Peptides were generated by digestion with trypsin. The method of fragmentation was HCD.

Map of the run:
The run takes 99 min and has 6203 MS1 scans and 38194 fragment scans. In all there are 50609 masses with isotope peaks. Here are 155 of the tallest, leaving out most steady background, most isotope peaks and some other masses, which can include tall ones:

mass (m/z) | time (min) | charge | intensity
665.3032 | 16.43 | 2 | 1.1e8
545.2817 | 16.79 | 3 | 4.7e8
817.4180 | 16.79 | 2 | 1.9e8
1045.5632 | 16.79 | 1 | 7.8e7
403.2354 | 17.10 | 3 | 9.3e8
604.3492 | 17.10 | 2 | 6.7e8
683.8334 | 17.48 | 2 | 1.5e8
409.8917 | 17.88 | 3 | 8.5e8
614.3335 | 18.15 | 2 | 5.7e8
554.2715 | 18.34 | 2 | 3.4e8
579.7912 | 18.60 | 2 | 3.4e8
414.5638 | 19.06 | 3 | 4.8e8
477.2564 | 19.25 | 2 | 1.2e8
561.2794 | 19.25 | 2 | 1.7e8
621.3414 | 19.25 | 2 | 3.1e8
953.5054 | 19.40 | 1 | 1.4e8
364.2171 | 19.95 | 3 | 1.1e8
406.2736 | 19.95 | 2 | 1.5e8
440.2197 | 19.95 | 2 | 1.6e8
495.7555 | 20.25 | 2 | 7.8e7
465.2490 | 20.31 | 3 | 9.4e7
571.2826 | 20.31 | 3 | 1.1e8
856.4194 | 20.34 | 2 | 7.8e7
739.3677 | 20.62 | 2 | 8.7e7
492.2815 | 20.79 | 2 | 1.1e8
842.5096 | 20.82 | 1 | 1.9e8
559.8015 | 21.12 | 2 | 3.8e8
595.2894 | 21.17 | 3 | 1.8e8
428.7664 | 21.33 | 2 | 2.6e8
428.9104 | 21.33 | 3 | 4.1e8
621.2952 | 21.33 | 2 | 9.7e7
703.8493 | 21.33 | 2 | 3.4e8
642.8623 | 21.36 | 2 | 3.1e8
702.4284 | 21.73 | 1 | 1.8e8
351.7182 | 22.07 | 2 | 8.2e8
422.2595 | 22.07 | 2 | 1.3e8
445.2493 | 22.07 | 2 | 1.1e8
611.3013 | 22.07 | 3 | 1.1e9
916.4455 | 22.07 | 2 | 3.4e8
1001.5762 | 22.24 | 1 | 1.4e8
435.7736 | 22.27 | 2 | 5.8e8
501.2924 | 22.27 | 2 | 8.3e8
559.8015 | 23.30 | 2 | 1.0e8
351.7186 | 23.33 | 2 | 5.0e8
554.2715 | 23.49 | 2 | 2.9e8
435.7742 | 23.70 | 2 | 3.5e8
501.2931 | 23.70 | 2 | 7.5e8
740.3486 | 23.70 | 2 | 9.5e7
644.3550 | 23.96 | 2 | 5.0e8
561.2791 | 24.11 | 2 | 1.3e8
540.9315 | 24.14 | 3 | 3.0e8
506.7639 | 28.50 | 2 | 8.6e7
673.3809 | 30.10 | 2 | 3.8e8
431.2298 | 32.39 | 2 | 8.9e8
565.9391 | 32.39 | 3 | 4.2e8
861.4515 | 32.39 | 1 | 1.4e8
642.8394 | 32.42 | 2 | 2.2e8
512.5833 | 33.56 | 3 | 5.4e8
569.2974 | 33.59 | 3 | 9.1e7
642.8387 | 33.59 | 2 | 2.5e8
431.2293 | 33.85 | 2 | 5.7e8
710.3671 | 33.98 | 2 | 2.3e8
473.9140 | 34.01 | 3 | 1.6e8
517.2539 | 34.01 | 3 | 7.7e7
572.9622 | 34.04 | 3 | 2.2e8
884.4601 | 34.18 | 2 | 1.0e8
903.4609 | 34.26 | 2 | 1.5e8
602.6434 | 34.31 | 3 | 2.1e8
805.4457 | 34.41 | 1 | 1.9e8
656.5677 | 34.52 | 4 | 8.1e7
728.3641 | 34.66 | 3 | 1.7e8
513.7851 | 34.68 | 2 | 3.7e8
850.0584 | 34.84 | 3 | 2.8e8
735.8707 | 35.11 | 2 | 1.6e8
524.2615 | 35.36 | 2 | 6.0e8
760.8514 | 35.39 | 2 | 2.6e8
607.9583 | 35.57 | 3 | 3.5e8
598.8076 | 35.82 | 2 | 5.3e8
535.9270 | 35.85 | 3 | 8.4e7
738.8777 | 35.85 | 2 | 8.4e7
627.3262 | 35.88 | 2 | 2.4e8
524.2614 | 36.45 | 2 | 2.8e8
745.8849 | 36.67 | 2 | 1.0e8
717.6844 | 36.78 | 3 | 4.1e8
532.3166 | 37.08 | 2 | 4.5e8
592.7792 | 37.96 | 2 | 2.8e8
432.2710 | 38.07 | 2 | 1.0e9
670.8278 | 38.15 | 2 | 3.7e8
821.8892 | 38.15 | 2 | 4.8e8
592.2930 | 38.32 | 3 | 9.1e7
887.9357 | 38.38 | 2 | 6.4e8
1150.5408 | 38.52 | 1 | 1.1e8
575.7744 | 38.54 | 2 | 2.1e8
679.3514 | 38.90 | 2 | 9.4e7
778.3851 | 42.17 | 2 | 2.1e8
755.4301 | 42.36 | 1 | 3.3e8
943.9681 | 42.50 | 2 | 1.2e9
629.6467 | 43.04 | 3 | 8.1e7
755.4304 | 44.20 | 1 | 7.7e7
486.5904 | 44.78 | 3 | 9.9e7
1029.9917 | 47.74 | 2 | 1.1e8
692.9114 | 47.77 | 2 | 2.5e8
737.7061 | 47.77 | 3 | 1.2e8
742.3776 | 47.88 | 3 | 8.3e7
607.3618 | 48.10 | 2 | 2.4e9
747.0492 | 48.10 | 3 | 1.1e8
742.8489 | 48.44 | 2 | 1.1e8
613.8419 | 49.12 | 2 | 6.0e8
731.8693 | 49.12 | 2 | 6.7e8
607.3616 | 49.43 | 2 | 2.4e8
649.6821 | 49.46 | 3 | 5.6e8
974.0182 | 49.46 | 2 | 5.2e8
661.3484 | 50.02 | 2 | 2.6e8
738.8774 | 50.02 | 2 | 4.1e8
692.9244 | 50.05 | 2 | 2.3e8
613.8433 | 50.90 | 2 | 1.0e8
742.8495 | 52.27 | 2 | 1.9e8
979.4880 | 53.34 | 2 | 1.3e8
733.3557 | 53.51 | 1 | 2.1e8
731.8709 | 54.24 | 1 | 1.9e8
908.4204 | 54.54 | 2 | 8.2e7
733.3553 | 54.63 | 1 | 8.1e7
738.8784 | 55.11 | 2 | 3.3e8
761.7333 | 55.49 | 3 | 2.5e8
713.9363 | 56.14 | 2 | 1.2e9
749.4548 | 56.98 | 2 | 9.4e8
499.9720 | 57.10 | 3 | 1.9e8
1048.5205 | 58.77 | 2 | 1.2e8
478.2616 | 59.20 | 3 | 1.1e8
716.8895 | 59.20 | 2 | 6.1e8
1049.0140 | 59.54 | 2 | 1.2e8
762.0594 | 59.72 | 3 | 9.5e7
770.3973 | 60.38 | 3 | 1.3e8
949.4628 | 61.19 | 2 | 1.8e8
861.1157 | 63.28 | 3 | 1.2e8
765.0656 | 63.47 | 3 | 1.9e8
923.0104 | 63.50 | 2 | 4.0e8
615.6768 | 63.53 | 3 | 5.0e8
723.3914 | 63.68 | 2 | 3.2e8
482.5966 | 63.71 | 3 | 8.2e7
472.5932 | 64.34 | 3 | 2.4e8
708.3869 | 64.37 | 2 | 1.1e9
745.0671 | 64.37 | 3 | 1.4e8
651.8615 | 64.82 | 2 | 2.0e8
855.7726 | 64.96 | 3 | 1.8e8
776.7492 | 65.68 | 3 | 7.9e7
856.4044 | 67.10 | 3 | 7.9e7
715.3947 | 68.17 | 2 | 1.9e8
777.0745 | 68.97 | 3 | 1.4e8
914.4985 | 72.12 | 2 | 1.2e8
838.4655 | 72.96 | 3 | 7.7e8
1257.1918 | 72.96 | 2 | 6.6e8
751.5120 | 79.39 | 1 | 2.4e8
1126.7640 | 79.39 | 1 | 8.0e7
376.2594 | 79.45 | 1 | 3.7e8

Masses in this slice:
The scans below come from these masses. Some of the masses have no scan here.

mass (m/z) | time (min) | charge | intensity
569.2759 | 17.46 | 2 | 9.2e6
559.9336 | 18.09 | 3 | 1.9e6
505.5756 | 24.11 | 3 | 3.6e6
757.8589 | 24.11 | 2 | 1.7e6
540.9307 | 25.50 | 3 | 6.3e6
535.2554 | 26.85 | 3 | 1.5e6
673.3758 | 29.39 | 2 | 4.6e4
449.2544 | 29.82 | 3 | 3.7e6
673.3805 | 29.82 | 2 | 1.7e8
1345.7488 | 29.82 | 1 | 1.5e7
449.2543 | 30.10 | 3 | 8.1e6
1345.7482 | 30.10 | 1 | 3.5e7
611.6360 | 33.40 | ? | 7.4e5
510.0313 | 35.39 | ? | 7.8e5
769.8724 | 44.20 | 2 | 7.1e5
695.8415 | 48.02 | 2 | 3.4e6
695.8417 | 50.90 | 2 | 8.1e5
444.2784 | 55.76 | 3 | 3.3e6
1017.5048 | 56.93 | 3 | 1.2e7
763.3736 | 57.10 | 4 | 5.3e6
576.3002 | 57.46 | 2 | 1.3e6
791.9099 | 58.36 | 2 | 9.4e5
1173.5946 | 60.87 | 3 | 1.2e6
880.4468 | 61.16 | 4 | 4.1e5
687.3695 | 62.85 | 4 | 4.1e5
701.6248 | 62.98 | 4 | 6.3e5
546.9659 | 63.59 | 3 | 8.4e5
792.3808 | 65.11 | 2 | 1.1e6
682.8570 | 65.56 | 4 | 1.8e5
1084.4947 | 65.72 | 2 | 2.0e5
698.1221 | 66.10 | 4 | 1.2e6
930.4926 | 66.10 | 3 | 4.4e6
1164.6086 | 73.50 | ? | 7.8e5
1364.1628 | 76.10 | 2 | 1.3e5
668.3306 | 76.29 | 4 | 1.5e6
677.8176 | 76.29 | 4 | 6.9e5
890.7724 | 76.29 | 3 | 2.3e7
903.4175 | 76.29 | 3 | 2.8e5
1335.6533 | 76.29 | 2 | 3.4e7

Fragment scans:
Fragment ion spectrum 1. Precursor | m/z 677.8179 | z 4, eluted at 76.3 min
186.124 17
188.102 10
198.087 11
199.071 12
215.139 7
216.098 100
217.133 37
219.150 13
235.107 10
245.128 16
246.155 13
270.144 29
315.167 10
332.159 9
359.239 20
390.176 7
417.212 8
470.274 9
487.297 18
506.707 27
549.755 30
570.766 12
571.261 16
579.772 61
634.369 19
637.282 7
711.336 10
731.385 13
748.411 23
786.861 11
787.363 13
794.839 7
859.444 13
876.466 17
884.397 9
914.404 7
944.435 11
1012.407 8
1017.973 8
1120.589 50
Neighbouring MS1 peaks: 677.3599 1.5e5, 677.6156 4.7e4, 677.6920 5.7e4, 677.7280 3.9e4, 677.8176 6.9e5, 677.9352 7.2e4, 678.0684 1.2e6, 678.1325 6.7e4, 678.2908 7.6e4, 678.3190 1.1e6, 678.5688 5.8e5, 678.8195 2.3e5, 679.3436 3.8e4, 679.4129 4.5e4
Fragment annotation: 246.16 y2, 359.24 y3, 487.30 y4, 634.37 y5, 748.41 y6, 876.47 y7, 1120.59 y9, 637.28 y10++, 786.86 y12++, 944.44 y15++, 1017.97 y16++, 216.10 b2, 315.17 b3, 470.27 y4-NH3, 731.39 y6-NH3, 859.44 y7-NH3, 198.09 b2-H2O, 199.07 b2-NH3, 188.10 a2, 217.13 int PF-CO, 235.11 int FS, 245.13 int PF, 332.16 int PFS, 390.18 int FQN, 787.36 y12++ 13C
Peptide matches:
1. TNVFDPFSLDLWDPFQNFQLAR + a calcium ion in place of two protons (+37.947 Da) (site open) | 0.90

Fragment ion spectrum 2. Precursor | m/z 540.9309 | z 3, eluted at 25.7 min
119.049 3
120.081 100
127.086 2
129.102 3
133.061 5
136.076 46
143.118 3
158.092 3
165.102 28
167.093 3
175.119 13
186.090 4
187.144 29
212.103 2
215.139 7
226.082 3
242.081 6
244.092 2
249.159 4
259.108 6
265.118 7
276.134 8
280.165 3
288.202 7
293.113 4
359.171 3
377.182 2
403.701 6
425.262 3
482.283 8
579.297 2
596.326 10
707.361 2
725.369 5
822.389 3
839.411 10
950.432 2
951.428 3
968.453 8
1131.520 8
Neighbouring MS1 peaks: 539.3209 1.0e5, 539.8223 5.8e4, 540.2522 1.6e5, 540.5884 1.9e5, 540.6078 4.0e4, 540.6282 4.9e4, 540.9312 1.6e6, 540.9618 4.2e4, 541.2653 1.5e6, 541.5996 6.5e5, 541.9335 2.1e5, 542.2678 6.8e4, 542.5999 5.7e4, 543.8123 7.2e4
Fragment annotation: 175.12 y1, 288.20 y2, 425.26 y3, 482.28 y4, 596.33 y5, 725.37 y6, 839.41 y7, 968.45 y8, 1131.52 y9, 276.13 b2, 377.18 b3, 158.09 y1-NH3, 579.30 y5-NH3, 707.36 y6-H2O, 822.39 y7-NH3, 951.43 y8-NH3, 259.11 b2-NH3, 359.17 b3-H2O, 187.14 int TL-CO, 215.14 int TL, 226.08 int EN-H2O, 244.09 int EN, 265.12 int YE-CO, 293.11 int YE, 120.08 imm F, 136.08 imm Y
Peptide matches:
1. FQTLYENENGHIR | 0.99

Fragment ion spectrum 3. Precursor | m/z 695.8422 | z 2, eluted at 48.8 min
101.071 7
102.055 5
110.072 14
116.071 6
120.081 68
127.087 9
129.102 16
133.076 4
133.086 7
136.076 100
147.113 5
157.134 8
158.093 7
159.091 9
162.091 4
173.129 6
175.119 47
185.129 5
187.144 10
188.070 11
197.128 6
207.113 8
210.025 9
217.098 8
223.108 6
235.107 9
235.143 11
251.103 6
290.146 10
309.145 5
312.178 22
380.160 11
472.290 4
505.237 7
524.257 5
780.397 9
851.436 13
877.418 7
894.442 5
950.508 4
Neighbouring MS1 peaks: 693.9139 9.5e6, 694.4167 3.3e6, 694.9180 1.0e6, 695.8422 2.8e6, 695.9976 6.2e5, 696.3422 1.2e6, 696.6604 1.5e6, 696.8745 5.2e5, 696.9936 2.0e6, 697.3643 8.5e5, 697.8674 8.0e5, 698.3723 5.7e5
Fragment annotation: no ion series assigned
Peptide matches: not identified

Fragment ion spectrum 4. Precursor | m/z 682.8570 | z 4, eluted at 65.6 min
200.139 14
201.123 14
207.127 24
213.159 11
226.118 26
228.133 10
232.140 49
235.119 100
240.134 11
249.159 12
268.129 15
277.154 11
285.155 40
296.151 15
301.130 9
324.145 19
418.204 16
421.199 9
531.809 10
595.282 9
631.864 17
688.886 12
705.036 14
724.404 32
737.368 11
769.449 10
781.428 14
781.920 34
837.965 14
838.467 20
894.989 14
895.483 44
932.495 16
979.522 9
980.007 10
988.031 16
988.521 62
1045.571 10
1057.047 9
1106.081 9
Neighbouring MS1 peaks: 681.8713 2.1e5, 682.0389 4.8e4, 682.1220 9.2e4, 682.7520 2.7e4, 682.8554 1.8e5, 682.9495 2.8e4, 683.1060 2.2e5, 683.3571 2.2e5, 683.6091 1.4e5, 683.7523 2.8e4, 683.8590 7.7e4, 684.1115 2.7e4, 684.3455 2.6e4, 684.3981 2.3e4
Fragment annotation: 232.14 y2, 418.20 y4, 531.81 y9++, 631.86 y11++, 688.89 y12++, 724.40 y13++, 781.43 y14++, 837.97 y15++, 895.48 y16++, 988.52 y17++, 1057.05 y18++, 705.04 y18+++, 285.16 b3, 932.50 y8-NH3, 1045.57 y9-NH3, 979.52 y17-H2O++, 980.01 y17-NH3++, 268.13 b3-NH3, 200.14 int IN-CO, 201.12 int SL, 213.16 int VI, 228.13 int IN, 235.12 int PH, 249.16 int IY-CO, 277.15 int IY, 296.15 int HW-CO, 324.15 int HW, 421.20 int PHW, 838.47 y15++ 13C
Peptide matches:
1. NGIYAPHWN(+0.98)INANSLLYVIRGEGR | 0.55
2. NGIYAPHWNIN(+0.98)ANSLLYVIRGEGR | 0.25
3. NGIYAPHWNINANSLLYVIRGEGR with an M+1 precursor | 0.15

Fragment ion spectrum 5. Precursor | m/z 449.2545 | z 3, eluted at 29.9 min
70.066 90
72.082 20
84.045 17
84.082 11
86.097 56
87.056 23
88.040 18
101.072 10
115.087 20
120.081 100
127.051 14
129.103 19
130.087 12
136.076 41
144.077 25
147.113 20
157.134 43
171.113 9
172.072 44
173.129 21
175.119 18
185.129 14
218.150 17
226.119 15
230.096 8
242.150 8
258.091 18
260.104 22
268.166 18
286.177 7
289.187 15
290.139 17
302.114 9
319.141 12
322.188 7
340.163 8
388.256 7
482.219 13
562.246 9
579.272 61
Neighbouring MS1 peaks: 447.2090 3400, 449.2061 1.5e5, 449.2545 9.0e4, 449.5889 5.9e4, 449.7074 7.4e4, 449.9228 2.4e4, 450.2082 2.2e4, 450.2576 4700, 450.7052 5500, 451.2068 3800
Fragment annotation: 147.11 y1, 218.15 y2, 289.19 y3, 388.26 y4, 185.13 b2, 286.18 b3, 129.10 y1-H2O, 130.09 y1-NH3, 268.17 b3-H2O, 157.13 a2, 242.15 int AVA, 340.16 int PQN, 70.07 imm P, 72.08 imm V, 84.05 imm Q-NH3, 84.08 imm K-NH3, 86.10 imm L/I, 87.06 imm N, 101.07 imm Q, 136.08 imm Y
Peptide matches:
1. ALTVPQNYAVAAK | 0.99

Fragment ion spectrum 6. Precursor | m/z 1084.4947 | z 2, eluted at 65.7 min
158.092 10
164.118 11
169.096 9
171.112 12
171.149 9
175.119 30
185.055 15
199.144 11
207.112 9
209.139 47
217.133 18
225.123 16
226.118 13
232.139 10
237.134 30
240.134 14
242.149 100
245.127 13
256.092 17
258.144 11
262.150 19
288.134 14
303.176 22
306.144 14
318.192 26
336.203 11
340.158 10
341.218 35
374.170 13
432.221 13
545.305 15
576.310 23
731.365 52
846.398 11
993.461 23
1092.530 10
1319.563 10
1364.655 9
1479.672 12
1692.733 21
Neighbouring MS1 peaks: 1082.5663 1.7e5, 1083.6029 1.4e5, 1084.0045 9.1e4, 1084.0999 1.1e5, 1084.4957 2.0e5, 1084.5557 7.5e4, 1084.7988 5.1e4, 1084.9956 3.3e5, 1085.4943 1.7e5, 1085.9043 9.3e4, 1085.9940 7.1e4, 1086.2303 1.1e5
Fragment annotation: 175.12 y1, 576.31 y6, 1319.56 y12, 1692.73 y15, 171.11 b2, 258.14 b3, 158.09 y1-NH3, 240.13 b3-H2O
Peptide matches:
1. VASFAPFEFC(+57.02)FSSDSVGGTR | 0.90

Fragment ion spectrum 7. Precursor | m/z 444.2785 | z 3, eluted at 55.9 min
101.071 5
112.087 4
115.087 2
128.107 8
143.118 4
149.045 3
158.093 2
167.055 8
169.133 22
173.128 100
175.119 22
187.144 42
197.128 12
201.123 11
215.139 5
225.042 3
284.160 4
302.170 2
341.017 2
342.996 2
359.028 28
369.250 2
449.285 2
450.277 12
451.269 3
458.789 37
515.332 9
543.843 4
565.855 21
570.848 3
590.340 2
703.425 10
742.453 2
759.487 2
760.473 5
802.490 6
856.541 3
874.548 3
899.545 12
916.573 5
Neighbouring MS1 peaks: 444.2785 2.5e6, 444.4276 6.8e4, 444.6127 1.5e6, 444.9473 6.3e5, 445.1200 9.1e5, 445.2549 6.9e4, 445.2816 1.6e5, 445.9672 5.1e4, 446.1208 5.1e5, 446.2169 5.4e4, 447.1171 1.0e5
Fragment annotation: 175.12 y1, 451.27 y3, 916.57 y7, 458.79 y7++, 515.33 y8++, 565.86 y9++, 201.12 b2, 302.17 b3, 158.09 y1-NH3, 590.34 y4-NH3, 703.43 y5-NH3, 802.49 y6-NH3, 899.55 y7-NH3, 450.28 y7-NH3++, 284.16 b3-H2O, 173.13 a2, 169.13 int PV-CO, 187.14 int LT-CO, 197.13 int PV, 215.14 int LT, 112.09 imm R-NH3
Peptide matches:
1. SLTLPVLRYLR | 0.99

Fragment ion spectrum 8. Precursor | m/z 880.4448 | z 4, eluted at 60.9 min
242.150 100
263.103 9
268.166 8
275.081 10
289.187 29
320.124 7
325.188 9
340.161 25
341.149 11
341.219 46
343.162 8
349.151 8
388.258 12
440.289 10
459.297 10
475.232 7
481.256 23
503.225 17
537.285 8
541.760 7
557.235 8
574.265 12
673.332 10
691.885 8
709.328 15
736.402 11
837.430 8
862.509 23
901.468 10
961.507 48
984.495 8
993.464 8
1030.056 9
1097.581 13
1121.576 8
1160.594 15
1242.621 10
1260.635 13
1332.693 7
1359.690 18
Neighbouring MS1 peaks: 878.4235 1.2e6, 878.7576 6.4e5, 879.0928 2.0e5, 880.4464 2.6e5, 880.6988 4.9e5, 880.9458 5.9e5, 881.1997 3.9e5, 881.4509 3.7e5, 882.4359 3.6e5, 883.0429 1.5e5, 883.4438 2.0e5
Fragment annotation: 289.19 y3, 388.26 y4, 459.30 y5, 736.40 y7, 961.51 y9, 481.26 y9++, 1160.59 y22++, 1260.64 y24++, 242.15 b2, 341.22 b3, 440.29 b4, 263.10 int FD, 275.08 int NC(+57.02), 320.12 int FDG, 325.19 int VPQ, 340.16 int PQN, 349.15 int NYA, 503.23 int PQNY, 574.27 int PQNYA, 673.33 int PQNYAV
Peptide matches:
1. LQVVNC(+57.02)NGNTVFDGELEAGRALTVPQNYAVAAK | 0.90

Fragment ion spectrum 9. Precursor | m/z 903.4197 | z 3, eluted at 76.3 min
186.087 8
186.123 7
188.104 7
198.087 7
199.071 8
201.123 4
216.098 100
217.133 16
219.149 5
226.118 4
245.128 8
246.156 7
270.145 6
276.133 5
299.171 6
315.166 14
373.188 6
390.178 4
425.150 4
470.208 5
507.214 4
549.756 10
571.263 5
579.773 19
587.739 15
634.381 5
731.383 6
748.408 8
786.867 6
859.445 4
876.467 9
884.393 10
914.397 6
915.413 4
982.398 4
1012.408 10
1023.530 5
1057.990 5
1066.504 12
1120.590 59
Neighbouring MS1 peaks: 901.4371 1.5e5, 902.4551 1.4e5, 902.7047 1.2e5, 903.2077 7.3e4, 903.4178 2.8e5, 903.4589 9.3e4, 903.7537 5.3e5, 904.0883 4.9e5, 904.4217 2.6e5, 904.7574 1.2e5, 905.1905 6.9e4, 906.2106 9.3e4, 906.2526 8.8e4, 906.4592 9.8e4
Fragment annotation: 246.16 y2, 748.41 y6, 876.47 y7, 1023.53 y8, 1120.59 y9, 1066.50 y17++, 216.10 b2, 315.17 b3, 731.38 y6-NH3, 859.45 y7-NH3, 1057.99 y17-NH3++, 198.09 b2-H2O, 199.07 b2-NH3, 188.10 a2, 201.12 int SL, 217.13 int PF-CO, 245.13 int PF, 276.13 int FQ, 373.19 int PFQ, 390.18 int FQN
Peptide matches:
1. TNVFDPFSLDLWDPFQNFQLAR with a calcium ion in place of two protons (+37.947 Da) (unlocalised) | 0.40
2. other | 0.60

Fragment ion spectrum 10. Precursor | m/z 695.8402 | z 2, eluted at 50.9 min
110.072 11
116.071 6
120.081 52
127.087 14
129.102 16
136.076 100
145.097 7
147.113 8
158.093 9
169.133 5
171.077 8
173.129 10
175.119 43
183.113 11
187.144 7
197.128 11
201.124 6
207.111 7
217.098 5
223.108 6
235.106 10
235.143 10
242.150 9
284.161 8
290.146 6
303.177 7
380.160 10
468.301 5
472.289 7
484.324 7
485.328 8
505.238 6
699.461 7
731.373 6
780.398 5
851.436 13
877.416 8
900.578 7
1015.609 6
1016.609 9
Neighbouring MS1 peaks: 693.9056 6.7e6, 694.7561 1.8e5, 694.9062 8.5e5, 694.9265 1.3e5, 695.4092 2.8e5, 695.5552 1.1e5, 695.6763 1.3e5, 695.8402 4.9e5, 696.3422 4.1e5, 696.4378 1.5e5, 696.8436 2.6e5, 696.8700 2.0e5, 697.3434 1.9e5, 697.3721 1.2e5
Fragment annotation: no ion series assigned
Peptide matches: unidentified

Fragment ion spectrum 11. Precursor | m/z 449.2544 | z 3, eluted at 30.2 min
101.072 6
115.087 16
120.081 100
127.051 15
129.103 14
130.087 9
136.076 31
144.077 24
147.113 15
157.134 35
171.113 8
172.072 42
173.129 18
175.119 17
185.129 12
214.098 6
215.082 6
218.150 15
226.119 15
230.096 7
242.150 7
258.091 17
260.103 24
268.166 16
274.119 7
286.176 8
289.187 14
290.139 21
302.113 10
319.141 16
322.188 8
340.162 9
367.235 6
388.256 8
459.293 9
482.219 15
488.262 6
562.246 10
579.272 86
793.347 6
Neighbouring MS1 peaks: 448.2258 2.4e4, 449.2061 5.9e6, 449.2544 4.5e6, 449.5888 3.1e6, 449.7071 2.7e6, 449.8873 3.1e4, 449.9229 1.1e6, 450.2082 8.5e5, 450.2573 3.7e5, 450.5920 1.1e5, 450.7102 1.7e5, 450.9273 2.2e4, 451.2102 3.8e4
The same precursor as scan 5 and at about the same time. Recurring here: that scan's b2, b3, y1, y2, y3 and y4.
Fragment annotation: 147.11 y1, 218.15 y2, 289.19 y3, 388.26 y4, 459.29 y5, 185.13 b2, 286.18 b3, 129.10 y1-H2O, 130.09 y1-NH3, 268.17 b3-H2O, 367.24 b4-H2O, 157.13 a2, 242.15 int AVA, 340.16 int PQN, 101.07 imm Q, 136.08 imm Y
Peptide matches:
1. ALTVPQNYAVAAK | 0.99

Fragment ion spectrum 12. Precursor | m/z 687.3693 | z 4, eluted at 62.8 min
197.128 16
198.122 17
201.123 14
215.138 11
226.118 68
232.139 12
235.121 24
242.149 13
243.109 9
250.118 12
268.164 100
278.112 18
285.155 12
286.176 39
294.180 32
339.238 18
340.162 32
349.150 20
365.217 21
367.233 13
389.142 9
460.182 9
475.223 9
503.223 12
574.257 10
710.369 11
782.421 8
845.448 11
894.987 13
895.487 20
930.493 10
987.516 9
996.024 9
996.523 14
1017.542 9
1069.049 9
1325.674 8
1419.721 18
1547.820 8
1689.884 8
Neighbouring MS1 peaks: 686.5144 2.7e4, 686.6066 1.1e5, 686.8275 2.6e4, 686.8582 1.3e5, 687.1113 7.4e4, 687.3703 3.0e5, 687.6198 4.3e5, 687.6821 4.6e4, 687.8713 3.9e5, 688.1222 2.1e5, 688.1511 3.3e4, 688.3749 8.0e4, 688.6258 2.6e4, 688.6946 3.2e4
Relative to scan 5, this peptide measures about 1400.71 Da heavier. The peaks in common include that scan's b3. Shifted by that mass: that scan's y1 to 1547.82 (y13 here), y3 to 1689.88 (y15 here).
Fragment annotation: 294.18 y2, 365.22 y3, 1017.54 y8, 1419.72 y12, 710.37 y12++, 1547.82 y13, 1689.88 y15, 845.45 y15++, 894.99 y16++, 930.49 y17++, 1069.05 y19++, 286.18 b3, 268.16 b3-H2O, 367.23 b4-H2O, 197.13 int VP, 198.12 int PQ-CO, 201.12 int TV, 215.14 int LT, 226.12 int PQ, 242.15 int AVA, 243.11 int QN, 250.12 int NY-CO, 278.11 int NY, 340.16 int PQN, 349.15 int NYA, 503.22 int PQNY, 574.26 int PQNYA, 895.49 y16++ 13C
Peptide matches:
1. ALTVPQNYAVAAKSLSDRFSYVAFK | 0.90

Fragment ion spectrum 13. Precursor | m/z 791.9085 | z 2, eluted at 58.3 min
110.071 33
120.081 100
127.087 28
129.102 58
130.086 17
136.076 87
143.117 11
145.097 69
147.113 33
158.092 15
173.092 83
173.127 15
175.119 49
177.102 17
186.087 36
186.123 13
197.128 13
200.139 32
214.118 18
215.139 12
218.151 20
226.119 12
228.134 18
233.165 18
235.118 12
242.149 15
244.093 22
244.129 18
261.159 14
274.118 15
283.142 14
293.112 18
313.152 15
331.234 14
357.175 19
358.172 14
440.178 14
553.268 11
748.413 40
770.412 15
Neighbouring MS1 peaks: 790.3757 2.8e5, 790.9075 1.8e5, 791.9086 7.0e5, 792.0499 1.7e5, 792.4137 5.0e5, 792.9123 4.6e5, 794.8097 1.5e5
Fragment annotation: 147.11 y1, 218.15 y2, 331.23 y3, 770.41 y6, 173.09 b2, 244.13 b3, 358.17 b4, 129.10 y1-H2O, 130.09 y1-NH3, 200.14 y2-H2O, 226.12 b3-H2O, 553.27 b6-H2O, 145.10 a2, 158.09 int AN-CO, 186.09 int AN, 186.12 int NV-CO, 214.12 int NV, 233.17 int IF-CO, 244.09 int NE, 261.16 int IF, 293.11 int YE, 357.18 int NEI, 120.08 imm F, 136.08 imm Y
Peptide matches:
1. TAANVNEIFYEIAK | 0.99

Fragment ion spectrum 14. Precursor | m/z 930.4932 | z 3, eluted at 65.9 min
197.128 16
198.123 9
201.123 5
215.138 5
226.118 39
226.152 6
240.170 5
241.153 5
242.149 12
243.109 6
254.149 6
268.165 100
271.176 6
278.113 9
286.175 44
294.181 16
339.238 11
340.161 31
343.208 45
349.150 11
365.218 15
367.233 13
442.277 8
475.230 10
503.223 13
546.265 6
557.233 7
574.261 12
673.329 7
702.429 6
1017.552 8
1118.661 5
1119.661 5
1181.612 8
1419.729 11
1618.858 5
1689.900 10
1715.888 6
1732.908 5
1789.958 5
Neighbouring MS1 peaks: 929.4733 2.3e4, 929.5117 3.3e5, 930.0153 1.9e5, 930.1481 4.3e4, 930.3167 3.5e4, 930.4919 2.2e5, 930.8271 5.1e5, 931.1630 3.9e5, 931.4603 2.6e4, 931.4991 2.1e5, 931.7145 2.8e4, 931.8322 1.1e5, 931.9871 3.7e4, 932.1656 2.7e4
Fragment annotation: no ion series assigned
Peptide matches: no confident match

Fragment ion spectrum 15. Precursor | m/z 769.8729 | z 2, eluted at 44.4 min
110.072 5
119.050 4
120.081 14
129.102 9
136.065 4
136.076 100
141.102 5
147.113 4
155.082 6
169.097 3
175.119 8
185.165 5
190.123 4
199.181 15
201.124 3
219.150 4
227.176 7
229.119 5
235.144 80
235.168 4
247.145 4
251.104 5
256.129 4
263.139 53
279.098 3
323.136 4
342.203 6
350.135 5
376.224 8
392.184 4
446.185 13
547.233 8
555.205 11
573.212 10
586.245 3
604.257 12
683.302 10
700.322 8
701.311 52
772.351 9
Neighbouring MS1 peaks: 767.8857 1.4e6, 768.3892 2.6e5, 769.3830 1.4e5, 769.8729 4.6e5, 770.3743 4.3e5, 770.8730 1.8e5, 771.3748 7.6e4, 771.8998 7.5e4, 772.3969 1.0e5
Fragment annotation: 147.11 y1, 446.19 y4, 547.23 y5, 604.26 y6, 701.31 y7, 772.35 y8, 263.14 b2, 376.22 b3, 129.10 y1-H2O, 586.25 y6-H2O, 683.30 y7-H2O, 235.14 a2, 141.10 int AP-CO, 155.08 int PG, 169.10 int AP, 199.18 int LL-CO, 201.12 int LD-CO, 227.18 int LL, 229.12 int LD, 251.10 int DY-CO, 256.13 int PGT, 279.10 int DY, 342.20 int LLD, 350.14 int DYA, 392.18 int LDY, 555.21 int PGTSN(-17.03)D, 136.08 imm Y
Peptide matches:
1. YVLLDYAPGTSN(-17.03)DK | 0.70
2. other | 0.30

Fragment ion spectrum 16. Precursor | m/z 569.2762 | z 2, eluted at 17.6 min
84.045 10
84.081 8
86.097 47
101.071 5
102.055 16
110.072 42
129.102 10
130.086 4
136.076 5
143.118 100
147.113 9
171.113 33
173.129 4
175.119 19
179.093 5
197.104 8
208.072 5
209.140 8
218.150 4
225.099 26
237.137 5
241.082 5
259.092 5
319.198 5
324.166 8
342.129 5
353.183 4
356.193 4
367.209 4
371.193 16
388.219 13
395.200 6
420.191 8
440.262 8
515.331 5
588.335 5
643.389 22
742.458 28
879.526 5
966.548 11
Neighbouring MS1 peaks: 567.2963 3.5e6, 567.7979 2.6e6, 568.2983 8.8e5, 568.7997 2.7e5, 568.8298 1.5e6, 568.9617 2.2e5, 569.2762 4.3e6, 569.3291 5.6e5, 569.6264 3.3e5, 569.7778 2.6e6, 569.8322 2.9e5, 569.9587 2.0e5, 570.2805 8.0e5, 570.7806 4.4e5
Fragment annotation: no ion series assigned
Peptide matches: unknown

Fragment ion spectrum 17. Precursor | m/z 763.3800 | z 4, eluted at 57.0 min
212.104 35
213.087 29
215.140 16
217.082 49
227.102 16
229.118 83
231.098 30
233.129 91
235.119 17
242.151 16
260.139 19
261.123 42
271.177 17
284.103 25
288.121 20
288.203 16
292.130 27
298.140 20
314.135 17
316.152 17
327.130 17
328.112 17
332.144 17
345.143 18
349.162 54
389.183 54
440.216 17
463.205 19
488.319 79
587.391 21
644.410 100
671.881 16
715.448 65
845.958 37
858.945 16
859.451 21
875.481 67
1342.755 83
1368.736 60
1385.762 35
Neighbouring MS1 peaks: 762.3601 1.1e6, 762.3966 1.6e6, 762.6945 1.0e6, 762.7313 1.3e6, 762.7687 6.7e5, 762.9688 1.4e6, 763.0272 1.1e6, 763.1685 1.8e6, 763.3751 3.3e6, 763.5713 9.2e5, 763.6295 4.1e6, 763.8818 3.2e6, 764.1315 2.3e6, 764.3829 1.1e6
Fragment annotation: no ion series assigned
Peptide matches: no peptide assigned

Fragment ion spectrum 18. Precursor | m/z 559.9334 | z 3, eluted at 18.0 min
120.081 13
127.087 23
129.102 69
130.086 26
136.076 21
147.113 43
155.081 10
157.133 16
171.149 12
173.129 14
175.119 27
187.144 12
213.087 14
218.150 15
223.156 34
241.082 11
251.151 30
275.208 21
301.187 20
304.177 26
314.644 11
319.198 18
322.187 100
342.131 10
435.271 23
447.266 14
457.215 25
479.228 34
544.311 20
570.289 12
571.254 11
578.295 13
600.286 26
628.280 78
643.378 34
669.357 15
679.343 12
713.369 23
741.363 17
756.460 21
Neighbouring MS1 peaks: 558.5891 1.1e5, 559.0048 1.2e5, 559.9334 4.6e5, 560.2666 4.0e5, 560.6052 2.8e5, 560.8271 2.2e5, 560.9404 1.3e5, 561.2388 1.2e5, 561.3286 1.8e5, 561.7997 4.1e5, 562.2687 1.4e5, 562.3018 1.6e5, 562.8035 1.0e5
Fragment annotation: 147.11 y1, 218.15 y2, 319.20 y3, 479.23 y4, 578.30 y5, 679.34 y6, 457.22 b4, 571.25 b5, 628.28 b6, 314.64 b6++, 741.36 b7, 600.29 b11++, 129.10 y1-H2O, 130.09 y1-NH3, 301.19 y3-H2O, 713.37 a7
Peptide matches:
1. RQGDNGLEETVC(+57.02)TAK | 0.99

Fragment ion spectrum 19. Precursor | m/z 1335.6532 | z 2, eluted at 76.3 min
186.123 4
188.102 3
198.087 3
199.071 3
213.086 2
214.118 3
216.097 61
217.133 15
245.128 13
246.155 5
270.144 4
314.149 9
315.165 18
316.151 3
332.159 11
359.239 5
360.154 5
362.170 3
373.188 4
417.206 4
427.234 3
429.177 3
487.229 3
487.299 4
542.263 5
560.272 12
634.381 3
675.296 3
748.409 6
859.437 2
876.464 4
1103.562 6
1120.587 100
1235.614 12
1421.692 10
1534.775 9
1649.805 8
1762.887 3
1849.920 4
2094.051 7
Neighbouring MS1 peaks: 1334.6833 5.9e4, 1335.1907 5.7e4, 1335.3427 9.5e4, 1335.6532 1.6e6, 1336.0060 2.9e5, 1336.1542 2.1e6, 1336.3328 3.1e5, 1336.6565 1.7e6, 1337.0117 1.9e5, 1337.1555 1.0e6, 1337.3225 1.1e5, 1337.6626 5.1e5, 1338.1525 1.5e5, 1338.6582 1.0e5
Compared with scan 1, the neutral mass is about 37.95 Da lighter. Recurring here: that scan's b2, b3, y2, y3, y4, y6, y7 and y9.
Fragment annotation: 246.16 y2, 359.24 y3, 487.30 y4, 748.41 y6, 876.46 y7, 1120.59 y9, 1235.61 y10, 1421.69 y11, 1534.78 y12, 1649.81 y13, 1762.89 y14, 1849.92 y15, 2094.05 y17, 216.10 b2, 315.17 b3, 859.44 y7-NH3, 1103.56 y9-NH3, 198.09 b2-H2O, 199.07 b2-NH3, 188.10 a2, 186.12 int NV-CO, 213.09 int DP, 214.12 int NV, 217.13 int PF-CO, 245.13 int PF, 314.15 int PFS-H2O, 316.15 int SLD, 332.16 int PFS, 360.15 int FDP, 362.17 int VFD, 373.19 int PFQ, 487.23 int PFQN, 560.27 int PFSLD
Peptide matches:
1. TNVFDPFSLDLWDPFQNFQLAR | 0.99

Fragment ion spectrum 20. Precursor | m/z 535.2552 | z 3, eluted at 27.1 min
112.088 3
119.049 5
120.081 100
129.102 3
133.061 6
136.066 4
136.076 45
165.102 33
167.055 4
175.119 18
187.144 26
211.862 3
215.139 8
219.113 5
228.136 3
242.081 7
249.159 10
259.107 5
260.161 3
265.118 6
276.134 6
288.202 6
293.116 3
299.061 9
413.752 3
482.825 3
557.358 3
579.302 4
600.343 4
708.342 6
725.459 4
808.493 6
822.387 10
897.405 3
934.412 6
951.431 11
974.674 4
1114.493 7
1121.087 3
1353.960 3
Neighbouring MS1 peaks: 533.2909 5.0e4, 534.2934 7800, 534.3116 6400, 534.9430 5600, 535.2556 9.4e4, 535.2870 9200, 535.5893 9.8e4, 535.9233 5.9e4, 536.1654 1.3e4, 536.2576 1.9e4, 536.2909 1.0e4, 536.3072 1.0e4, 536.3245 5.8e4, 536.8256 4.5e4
Relative to scan 2, this peptide measures about 17.03 Da lighter. Recurring here: that scan's b2, y1 and y2. Shifted by that mass: that scan's y5 to 579.30, y6 to 708.34, y7 to 822.39, y8 to 951.43, y9 to 1114.49.
Fragment annotation: 175.12 y1, 288.20 y2, 579.30 y5, 708.34 y6, 822.39 y7, 951.43 y8, 1114.49 y9, 276.13 b2, 259.11 b2-NH3, 187.14 int TL-CO, 215.14 int TL, 265.12 int YE-CO, 293.12 int YE, 112.09 imm R-NH3, 120.08 imm F, 136.08 imm Y
Peptide matches:
1. FQTLYENEN(-17.03)GHIR | 0.70
2. other | 0.30

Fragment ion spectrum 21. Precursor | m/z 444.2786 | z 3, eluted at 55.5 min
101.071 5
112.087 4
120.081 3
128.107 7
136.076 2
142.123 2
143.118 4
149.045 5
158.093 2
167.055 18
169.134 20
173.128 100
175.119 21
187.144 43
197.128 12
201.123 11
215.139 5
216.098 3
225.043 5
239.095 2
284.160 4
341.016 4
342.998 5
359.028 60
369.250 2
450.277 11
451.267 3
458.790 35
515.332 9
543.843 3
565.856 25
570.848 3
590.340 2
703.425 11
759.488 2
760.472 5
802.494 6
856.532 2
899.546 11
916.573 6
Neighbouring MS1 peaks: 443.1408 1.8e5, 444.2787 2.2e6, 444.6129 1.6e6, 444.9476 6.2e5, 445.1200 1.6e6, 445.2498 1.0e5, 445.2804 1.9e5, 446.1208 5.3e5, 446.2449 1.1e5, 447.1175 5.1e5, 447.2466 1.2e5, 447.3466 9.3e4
The same precursor as scan 7 and at about the same time. Recurring here: that scan's b2, y1, y3, y7, y7++, y8++ and y9++.
Fragment annotation: 175.12 y1, 451.27 y3, 916.57 y7, 458.79 y7++, 515.33 y8++, 565.86 y9++, 201.12 b2, 158.09 y1-NH3, 590.34 y4-NH3, 703.43 y5-NH3, 802.49 y6-NH3, 899.55 y7-NH3, 450.28 y7-NH3++, 284.16 b3-H2O, 173.13 a2, 169.13 int PV-CO, 187.14 int LT-CO, 197.13 int PV, 215.14 int LT, 112.09 imm R-NH3, 136.08 imm Y
Peptide matches:
1. SLTLPVLRYLR | 0.99

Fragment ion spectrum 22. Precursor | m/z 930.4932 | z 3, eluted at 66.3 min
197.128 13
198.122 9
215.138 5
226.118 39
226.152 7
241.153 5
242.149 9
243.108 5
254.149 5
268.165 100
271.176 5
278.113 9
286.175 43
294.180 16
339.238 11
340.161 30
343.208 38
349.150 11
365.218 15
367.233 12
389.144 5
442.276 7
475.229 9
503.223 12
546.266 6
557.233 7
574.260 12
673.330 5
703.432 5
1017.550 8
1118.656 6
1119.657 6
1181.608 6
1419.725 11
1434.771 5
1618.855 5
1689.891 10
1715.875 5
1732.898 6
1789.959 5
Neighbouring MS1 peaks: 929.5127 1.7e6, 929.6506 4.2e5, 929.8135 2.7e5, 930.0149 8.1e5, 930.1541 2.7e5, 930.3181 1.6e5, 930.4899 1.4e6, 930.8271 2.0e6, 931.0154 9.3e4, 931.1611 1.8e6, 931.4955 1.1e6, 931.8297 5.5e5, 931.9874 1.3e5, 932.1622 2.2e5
Fragment annotation: no ion series assigned
Peptide matches: not identified

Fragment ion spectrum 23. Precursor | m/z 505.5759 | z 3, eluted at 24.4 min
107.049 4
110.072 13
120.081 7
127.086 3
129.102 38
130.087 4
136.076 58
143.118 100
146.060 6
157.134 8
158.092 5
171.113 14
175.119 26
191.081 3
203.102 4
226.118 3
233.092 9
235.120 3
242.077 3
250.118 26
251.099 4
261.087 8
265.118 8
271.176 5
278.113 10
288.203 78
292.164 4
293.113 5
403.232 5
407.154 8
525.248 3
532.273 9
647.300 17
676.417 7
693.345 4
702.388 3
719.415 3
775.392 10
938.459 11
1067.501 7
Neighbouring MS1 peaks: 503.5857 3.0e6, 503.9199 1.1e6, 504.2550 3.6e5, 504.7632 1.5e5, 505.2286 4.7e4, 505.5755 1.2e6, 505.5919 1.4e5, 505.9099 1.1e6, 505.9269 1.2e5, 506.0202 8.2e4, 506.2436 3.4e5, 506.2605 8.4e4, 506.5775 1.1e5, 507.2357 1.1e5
Fragment annotation: 175.12 y1, 288.20 y2, 403.23 y3, 532.27 y4, 647.30 y5, 775.39 y6, 938.46 y7, 1067.50 y8, 171.11 b2, 158.09 y1-NH3, 271.18 y2-NH3, 525.25 y8-H2O++, 143.12 a2, 250.12 int NY-CO, 265.12 int YE-CO, 278.11 int NY, 292.16 int YK, 293.11 int YE, 407.15 int NYE, 136.08 imm Y
Peptide matches:
1. GINYEYKDEDLR | 0.99

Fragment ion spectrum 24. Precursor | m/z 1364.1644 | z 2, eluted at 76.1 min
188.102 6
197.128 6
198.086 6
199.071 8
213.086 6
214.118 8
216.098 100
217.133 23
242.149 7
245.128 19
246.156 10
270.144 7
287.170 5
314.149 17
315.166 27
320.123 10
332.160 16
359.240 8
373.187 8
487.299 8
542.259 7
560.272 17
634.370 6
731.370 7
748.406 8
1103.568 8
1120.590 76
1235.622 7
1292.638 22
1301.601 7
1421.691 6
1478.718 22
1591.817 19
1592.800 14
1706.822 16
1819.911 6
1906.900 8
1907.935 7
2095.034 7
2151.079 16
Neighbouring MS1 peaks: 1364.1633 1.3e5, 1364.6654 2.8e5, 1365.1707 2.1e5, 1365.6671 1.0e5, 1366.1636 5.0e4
Relative to scan 19, the neutral mass is about 57.02 Da heavier. The peaks in common include scan 19's b2, b3, y2, y3, y4, y6 and y9. Moved by the same mass: that scan's y10 to 1292.64, y11 to 1478.72, y13 to 1706.82, y14 to 1819.91, y17 to 2151.08.
Fragment annotation: 246.16 y2, 359.24 y3, 487.30 y4, 634.37 y5, 748.41 y6, 1120.59 y9, 1292.64 y10, 1478.72 y11, 1706.82 y13, 1819.91 y14, 2151.08 y17, 216.10 b2, 315.17 b3, 1103.57 y9-NH3, 198.09 b2-H2O, 199.07 b2-NH3, 188.10 a2, 287.17 a3, 213.09 int DP, 214.12 int NV, 217.13 int PF-CO, 242.15 int QL, 245.13 int PF, 314.15 int PFS-H2O, 332.16 int PFS, 373.19 int PFQ, 560.27 int PFSLD
Peptide matches:
1. TNVFDPFSLDLWD(+57.02)PFQNFQLAR | 0.75
2. other | 0.25

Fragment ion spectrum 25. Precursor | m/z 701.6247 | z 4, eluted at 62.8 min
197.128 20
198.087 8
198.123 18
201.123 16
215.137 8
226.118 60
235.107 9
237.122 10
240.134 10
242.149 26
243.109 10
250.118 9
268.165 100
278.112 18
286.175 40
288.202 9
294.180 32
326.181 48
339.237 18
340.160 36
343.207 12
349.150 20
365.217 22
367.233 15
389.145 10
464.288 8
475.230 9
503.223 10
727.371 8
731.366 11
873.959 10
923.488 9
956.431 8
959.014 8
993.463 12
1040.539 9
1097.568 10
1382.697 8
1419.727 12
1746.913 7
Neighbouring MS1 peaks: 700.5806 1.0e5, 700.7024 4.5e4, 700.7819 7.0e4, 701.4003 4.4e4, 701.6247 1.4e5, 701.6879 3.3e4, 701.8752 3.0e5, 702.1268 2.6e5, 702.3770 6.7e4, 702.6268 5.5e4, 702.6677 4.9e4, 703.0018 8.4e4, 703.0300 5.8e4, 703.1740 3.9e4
Fragment annotation: 294.18 y2, 365.22 y3, 464.29 y4, 1419.73 y12, 1746.91 y15, 873.96 y15++, 923.49 y16++, 959.01 y17++, 1040.54 y18++, 1097.57 y19++, 286.18 b3, 268.17 b3-H2O, 367.23 b4-H2O, 242.15 int AVA, 340.16 int PQN, 349.15 int NYA, 503.22 int PQNY
Peptide matches:
1. ALTVPQNYAVAAK(+57.02)SLSDRFSYVAFK | 0.35
2. other | 0.65

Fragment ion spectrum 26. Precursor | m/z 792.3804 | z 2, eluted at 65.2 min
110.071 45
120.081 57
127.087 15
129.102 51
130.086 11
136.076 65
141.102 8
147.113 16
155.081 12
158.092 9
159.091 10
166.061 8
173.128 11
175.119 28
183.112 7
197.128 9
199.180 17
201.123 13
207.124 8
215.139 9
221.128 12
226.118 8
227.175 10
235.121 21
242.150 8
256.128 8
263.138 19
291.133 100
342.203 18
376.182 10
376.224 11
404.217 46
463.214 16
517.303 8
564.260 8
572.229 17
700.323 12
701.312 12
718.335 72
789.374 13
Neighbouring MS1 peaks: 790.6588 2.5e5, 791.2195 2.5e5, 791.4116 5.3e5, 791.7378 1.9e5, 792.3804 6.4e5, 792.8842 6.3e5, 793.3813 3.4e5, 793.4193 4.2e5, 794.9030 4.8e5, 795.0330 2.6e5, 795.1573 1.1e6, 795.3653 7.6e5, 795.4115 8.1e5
Fragment annotation: 147.11 y1, 376.18 y3, 463.21 y4, 564.26 y5, 718.34 y7, 789.37 y8, 291.13 b2, 404.22 b3, 517.30 b4, 129.10 y1-H2O, 130.09 y1-NH3, 700.32 y7-H2O, 701.31 y7-NH3, 263.14 a2, 376.22 a3, 127.09 int PG-CO, 155.08 int PG, 199.18 int LL-CO, 226.12 int APG, 227.18 int LL, 256.13 int PGT, 342.20 int LLD, 572.23 int PGTSND, 136.08 imm Y
Peptide matches:
1. (+27.99)-YVLLDYAPGTSNDK | 0.90

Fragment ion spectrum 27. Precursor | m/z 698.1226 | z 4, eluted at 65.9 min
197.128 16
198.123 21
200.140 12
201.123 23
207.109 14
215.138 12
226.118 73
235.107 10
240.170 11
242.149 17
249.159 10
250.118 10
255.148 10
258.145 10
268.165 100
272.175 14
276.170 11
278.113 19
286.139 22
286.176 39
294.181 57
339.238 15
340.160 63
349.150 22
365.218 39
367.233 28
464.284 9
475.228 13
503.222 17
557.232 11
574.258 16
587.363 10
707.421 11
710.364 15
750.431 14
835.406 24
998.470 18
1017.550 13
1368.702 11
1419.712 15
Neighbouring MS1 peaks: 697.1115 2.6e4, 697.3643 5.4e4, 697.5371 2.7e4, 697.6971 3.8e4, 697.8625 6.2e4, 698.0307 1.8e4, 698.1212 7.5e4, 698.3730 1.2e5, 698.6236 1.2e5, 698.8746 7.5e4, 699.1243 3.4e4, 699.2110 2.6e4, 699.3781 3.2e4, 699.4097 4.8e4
Fragment annotation: 294.18 y2, 365.22 y3, 464.28 y4, 1017.55 y8, 1419.71 y12, 710.36 y12++, 286.18 b3, 276.17 y2-H2O, 268.17 b3-H2O, 367.23 b4-H2O, 242.15 int AVA, 340.16 int PQN, 349.15 int NYA, 503.22 int PQNY, 574.26 int PQNYA
Peptide matches:
1. ALTVPQNYAVAAK(+43.01)SLSDRFSYVAFK | 0.30
2. other | 0.70

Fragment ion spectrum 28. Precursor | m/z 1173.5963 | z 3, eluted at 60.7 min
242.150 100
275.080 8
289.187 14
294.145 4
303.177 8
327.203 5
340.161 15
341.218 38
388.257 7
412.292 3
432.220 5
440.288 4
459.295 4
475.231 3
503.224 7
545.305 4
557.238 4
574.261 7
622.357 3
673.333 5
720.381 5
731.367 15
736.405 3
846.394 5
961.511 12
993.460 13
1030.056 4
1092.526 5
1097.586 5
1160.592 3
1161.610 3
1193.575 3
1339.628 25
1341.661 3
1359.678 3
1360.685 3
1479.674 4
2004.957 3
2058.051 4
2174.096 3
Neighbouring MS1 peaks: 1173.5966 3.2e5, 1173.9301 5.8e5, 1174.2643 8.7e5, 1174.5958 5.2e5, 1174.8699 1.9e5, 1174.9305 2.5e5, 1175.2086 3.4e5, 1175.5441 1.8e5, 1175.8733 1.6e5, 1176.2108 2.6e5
The same neutral mass as scan 8, in a different charge state and at about the same time. Shared peaks include scan 8's b3, b4, y3, y4, y5, y7, y9 and y22++.
Fragment annotation: 289.19 y3, 388.26 y4, 459.30 y5, 622.36 y6, 736.41 y7, 961.51 y9, 1161.61 y11, 1160.59 y22++, 242.15 b2, 341.22 b3, 440.29 b4, 412.29 a4, 275.08 int NC(+57.02), 327.20 int QVV, 340.16 int PQN, 503.22 int PQNY, 574.26 int PQNYA, 673.33 int PQNYAV
Peptide matches:
1. LQVVNC(+57.02)NGNTVFDGELEAGRALTVPQNYAVAAK | 0.90

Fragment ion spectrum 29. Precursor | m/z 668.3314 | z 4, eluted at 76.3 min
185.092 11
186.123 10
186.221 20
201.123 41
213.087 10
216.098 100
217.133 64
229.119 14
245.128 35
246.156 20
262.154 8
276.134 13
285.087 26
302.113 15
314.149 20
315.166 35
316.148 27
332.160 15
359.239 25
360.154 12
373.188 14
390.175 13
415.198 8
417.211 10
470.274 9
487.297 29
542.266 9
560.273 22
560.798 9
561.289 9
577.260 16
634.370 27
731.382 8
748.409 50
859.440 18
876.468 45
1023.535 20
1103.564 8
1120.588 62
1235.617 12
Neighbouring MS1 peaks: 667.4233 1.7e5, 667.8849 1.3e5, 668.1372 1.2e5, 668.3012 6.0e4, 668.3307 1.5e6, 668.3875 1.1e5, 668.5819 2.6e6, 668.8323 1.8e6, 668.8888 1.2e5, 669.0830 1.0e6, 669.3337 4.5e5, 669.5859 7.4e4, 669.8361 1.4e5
Same neutral mass as scan 19, at another charge and at about the same time. Shared peaks include scan 19's b3, y2, y3, y4, y6, y7, y9 and y10.
Fragment annotation: 246.16 y2, 359.24 y3, 487.30 y4, 634.37 y5, 748.41 y6, 876.47 y7, 1023.54 y8, 1120.59 y9, 560.80 y9++, 1235.62 y10, 216.10 b2, 315.17 b3, 577.26 b5, 470.27 y4-NH3, 731.38 y6-NH3, 859.44 y7-NH3, 1103.56 y9-NH3, 185.09 int DP-CO, 201.12 int SL, 213.09 int DP, 217.13 int PF-CO, 229.12 int LD, 245.13 int PF, 276.13 int FQ, 302.11 int WD, 314.15 int PFS-H2O, 316.15 int SLD, 332.16 int PFS, 360.15 int FDP, 373.19 int PFQ, 390.18 int FQN, 415.20 int DLW, 560.27 int PFSLD
Peptide matches:
1. TNVFDPFSLDLWDPFQNFQLAR | 0.99

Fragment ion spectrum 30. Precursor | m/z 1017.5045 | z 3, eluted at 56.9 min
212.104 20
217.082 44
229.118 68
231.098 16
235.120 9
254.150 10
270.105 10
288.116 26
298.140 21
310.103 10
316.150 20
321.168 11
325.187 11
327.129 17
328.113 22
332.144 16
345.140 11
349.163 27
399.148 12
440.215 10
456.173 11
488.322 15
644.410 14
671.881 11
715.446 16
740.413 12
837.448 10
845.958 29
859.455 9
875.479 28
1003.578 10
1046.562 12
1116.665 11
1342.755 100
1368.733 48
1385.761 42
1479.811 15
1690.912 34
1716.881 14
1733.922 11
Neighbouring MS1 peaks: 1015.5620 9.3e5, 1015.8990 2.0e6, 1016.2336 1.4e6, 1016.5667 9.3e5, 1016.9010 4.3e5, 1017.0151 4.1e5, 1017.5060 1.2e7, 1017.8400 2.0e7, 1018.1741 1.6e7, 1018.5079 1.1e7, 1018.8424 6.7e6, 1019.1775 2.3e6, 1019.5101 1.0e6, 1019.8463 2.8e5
Fragment annotation: no ion series assigned
Peptide matches: unknown

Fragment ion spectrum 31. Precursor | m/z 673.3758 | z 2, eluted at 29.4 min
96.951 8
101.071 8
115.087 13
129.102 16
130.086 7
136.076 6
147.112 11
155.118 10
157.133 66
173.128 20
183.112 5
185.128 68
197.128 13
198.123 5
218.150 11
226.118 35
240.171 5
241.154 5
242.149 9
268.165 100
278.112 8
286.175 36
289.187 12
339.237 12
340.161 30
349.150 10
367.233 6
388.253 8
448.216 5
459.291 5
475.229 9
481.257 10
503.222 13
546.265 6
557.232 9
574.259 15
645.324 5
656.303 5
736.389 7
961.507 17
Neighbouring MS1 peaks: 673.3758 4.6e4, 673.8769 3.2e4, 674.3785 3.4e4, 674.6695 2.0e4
The same neutral mass as scan 11, in a different charge state. Recurring here: that scan's b2, b3, y1, y2, y3, y4 and y5.
Fragment annotation: 147.11 y1, 218.15 y2, 289.19 y3, 388.25 y4, 459.29 y5, 736.39 y7, 961.51 y9, 481.26 y9++, 185.13 b2, 286.18 b3, 129.10 y1-H2O, 130.09 y1-NH3, 268.17 b3-H2O, 367.23 b4-H2O, 157.13 a2, 197.13 int VP, 198.12 int PQ-CO, 226.12 int PQ, 242.15 int AVA, 278.11 int NY, 340.16 int PQN, 349.15 int NYA, 448.22 int NYAV, 503.22 int PQNY, 574.26 int PQNYA, 101.07 imm Q, 136.08 imm Y
Peptide matches:
1. ALTVPQNYAVAAK | 0.99

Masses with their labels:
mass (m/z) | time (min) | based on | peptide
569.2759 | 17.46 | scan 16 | unlabelled
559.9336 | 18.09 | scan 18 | RQGDNGLEETVC(+57.02)TAK
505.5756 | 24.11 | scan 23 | GINYEYKDEDLR
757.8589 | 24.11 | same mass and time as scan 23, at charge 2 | GINYEYKDEDLR
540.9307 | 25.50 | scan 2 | FQTLYENENGHIR
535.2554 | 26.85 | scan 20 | FQTLYENEN(-17.03)GHIR (uncertain)
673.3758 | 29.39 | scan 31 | ALTVPQNYAVAAK
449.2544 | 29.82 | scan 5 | ALTVPQNYAVAAK
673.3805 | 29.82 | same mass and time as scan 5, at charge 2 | ALTVPQNYAVAAK
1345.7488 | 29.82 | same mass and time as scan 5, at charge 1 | ALTVPQNYAVAAK
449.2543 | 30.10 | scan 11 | ALTVPQNYAVAAK
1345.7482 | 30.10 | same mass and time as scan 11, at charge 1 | ALTVPQNYAVAAK
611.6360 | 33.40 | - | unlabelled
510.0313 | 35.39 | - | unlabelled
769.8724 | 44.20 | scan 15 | YVLLDYAPGTSN(-17.03)DK (uncertain)
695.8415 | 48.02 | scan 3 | unlabelled
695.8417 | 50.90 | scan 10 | unlabelled
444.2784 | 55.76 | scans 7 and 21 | SLTLPVLRYLR
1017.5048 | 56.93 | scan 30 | unlabelled
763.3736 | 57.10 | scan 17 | unlabelled
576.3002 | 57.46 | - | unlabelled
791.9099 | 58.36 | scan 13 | TAANVNEIFYEIAK
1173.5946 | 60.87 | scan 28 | LQVVNC(+57.02)NGNTVFDGELEAGRALTVPQNYAVAAK
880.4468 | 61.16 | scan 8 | LQVVNC(+57.02)NGNTVFDGELEAGRALTVPQNYAVAAK
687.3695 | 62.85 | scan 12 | ALTVPQNYAVAAKSLSDRFSYVAFK
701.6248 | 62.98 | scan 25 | ALTVPQNYAVAAK(+57.02)SLSDRFSYVAFK (only a guess)
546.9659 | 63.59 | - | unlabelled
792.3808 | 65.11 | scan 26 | (+27.99)-YVLLDYAPGTSNDK
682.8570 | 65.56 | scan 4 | NGIYAPHWN(+0.98)INANSLLYVIRGEGR (modification uncertain)
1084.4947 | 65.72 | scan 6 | VASFAPFEFC(+57.02)FSSDSVGGTR
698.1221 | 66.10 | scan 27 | ALTVPQNYAVAAK(+43.01)SLSDRFSYVAFK (only a guess)
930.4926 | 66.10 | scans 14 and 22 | unlabelled
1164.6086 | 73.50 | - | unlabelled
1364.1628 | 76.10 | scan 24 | TNVFDPFSLDLWD(+57.02)PFQNFQLAR (uncertain)
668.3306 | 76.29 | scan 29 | TNVFDPFSLDLWDPFQNFQLAR
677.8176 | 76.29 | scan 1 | TNVFDPFSLDLWDPFQNFQLAR with a calcium ion in place of two protons (+37.947 Da) (unlocalised)
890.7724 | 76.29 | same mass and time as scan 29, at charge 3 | TNVFDPFSLDLWDPFQNFQLAR
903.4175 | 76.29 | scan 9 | TNVFDPFSLDLWDPFQNFQLAR and a calcium ion in place of two protons (+37.947 Da), position not fixed by the fragments (only a guess)
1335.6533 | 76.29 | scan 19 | TNVFDPFSLDLWDPFQNFQLAR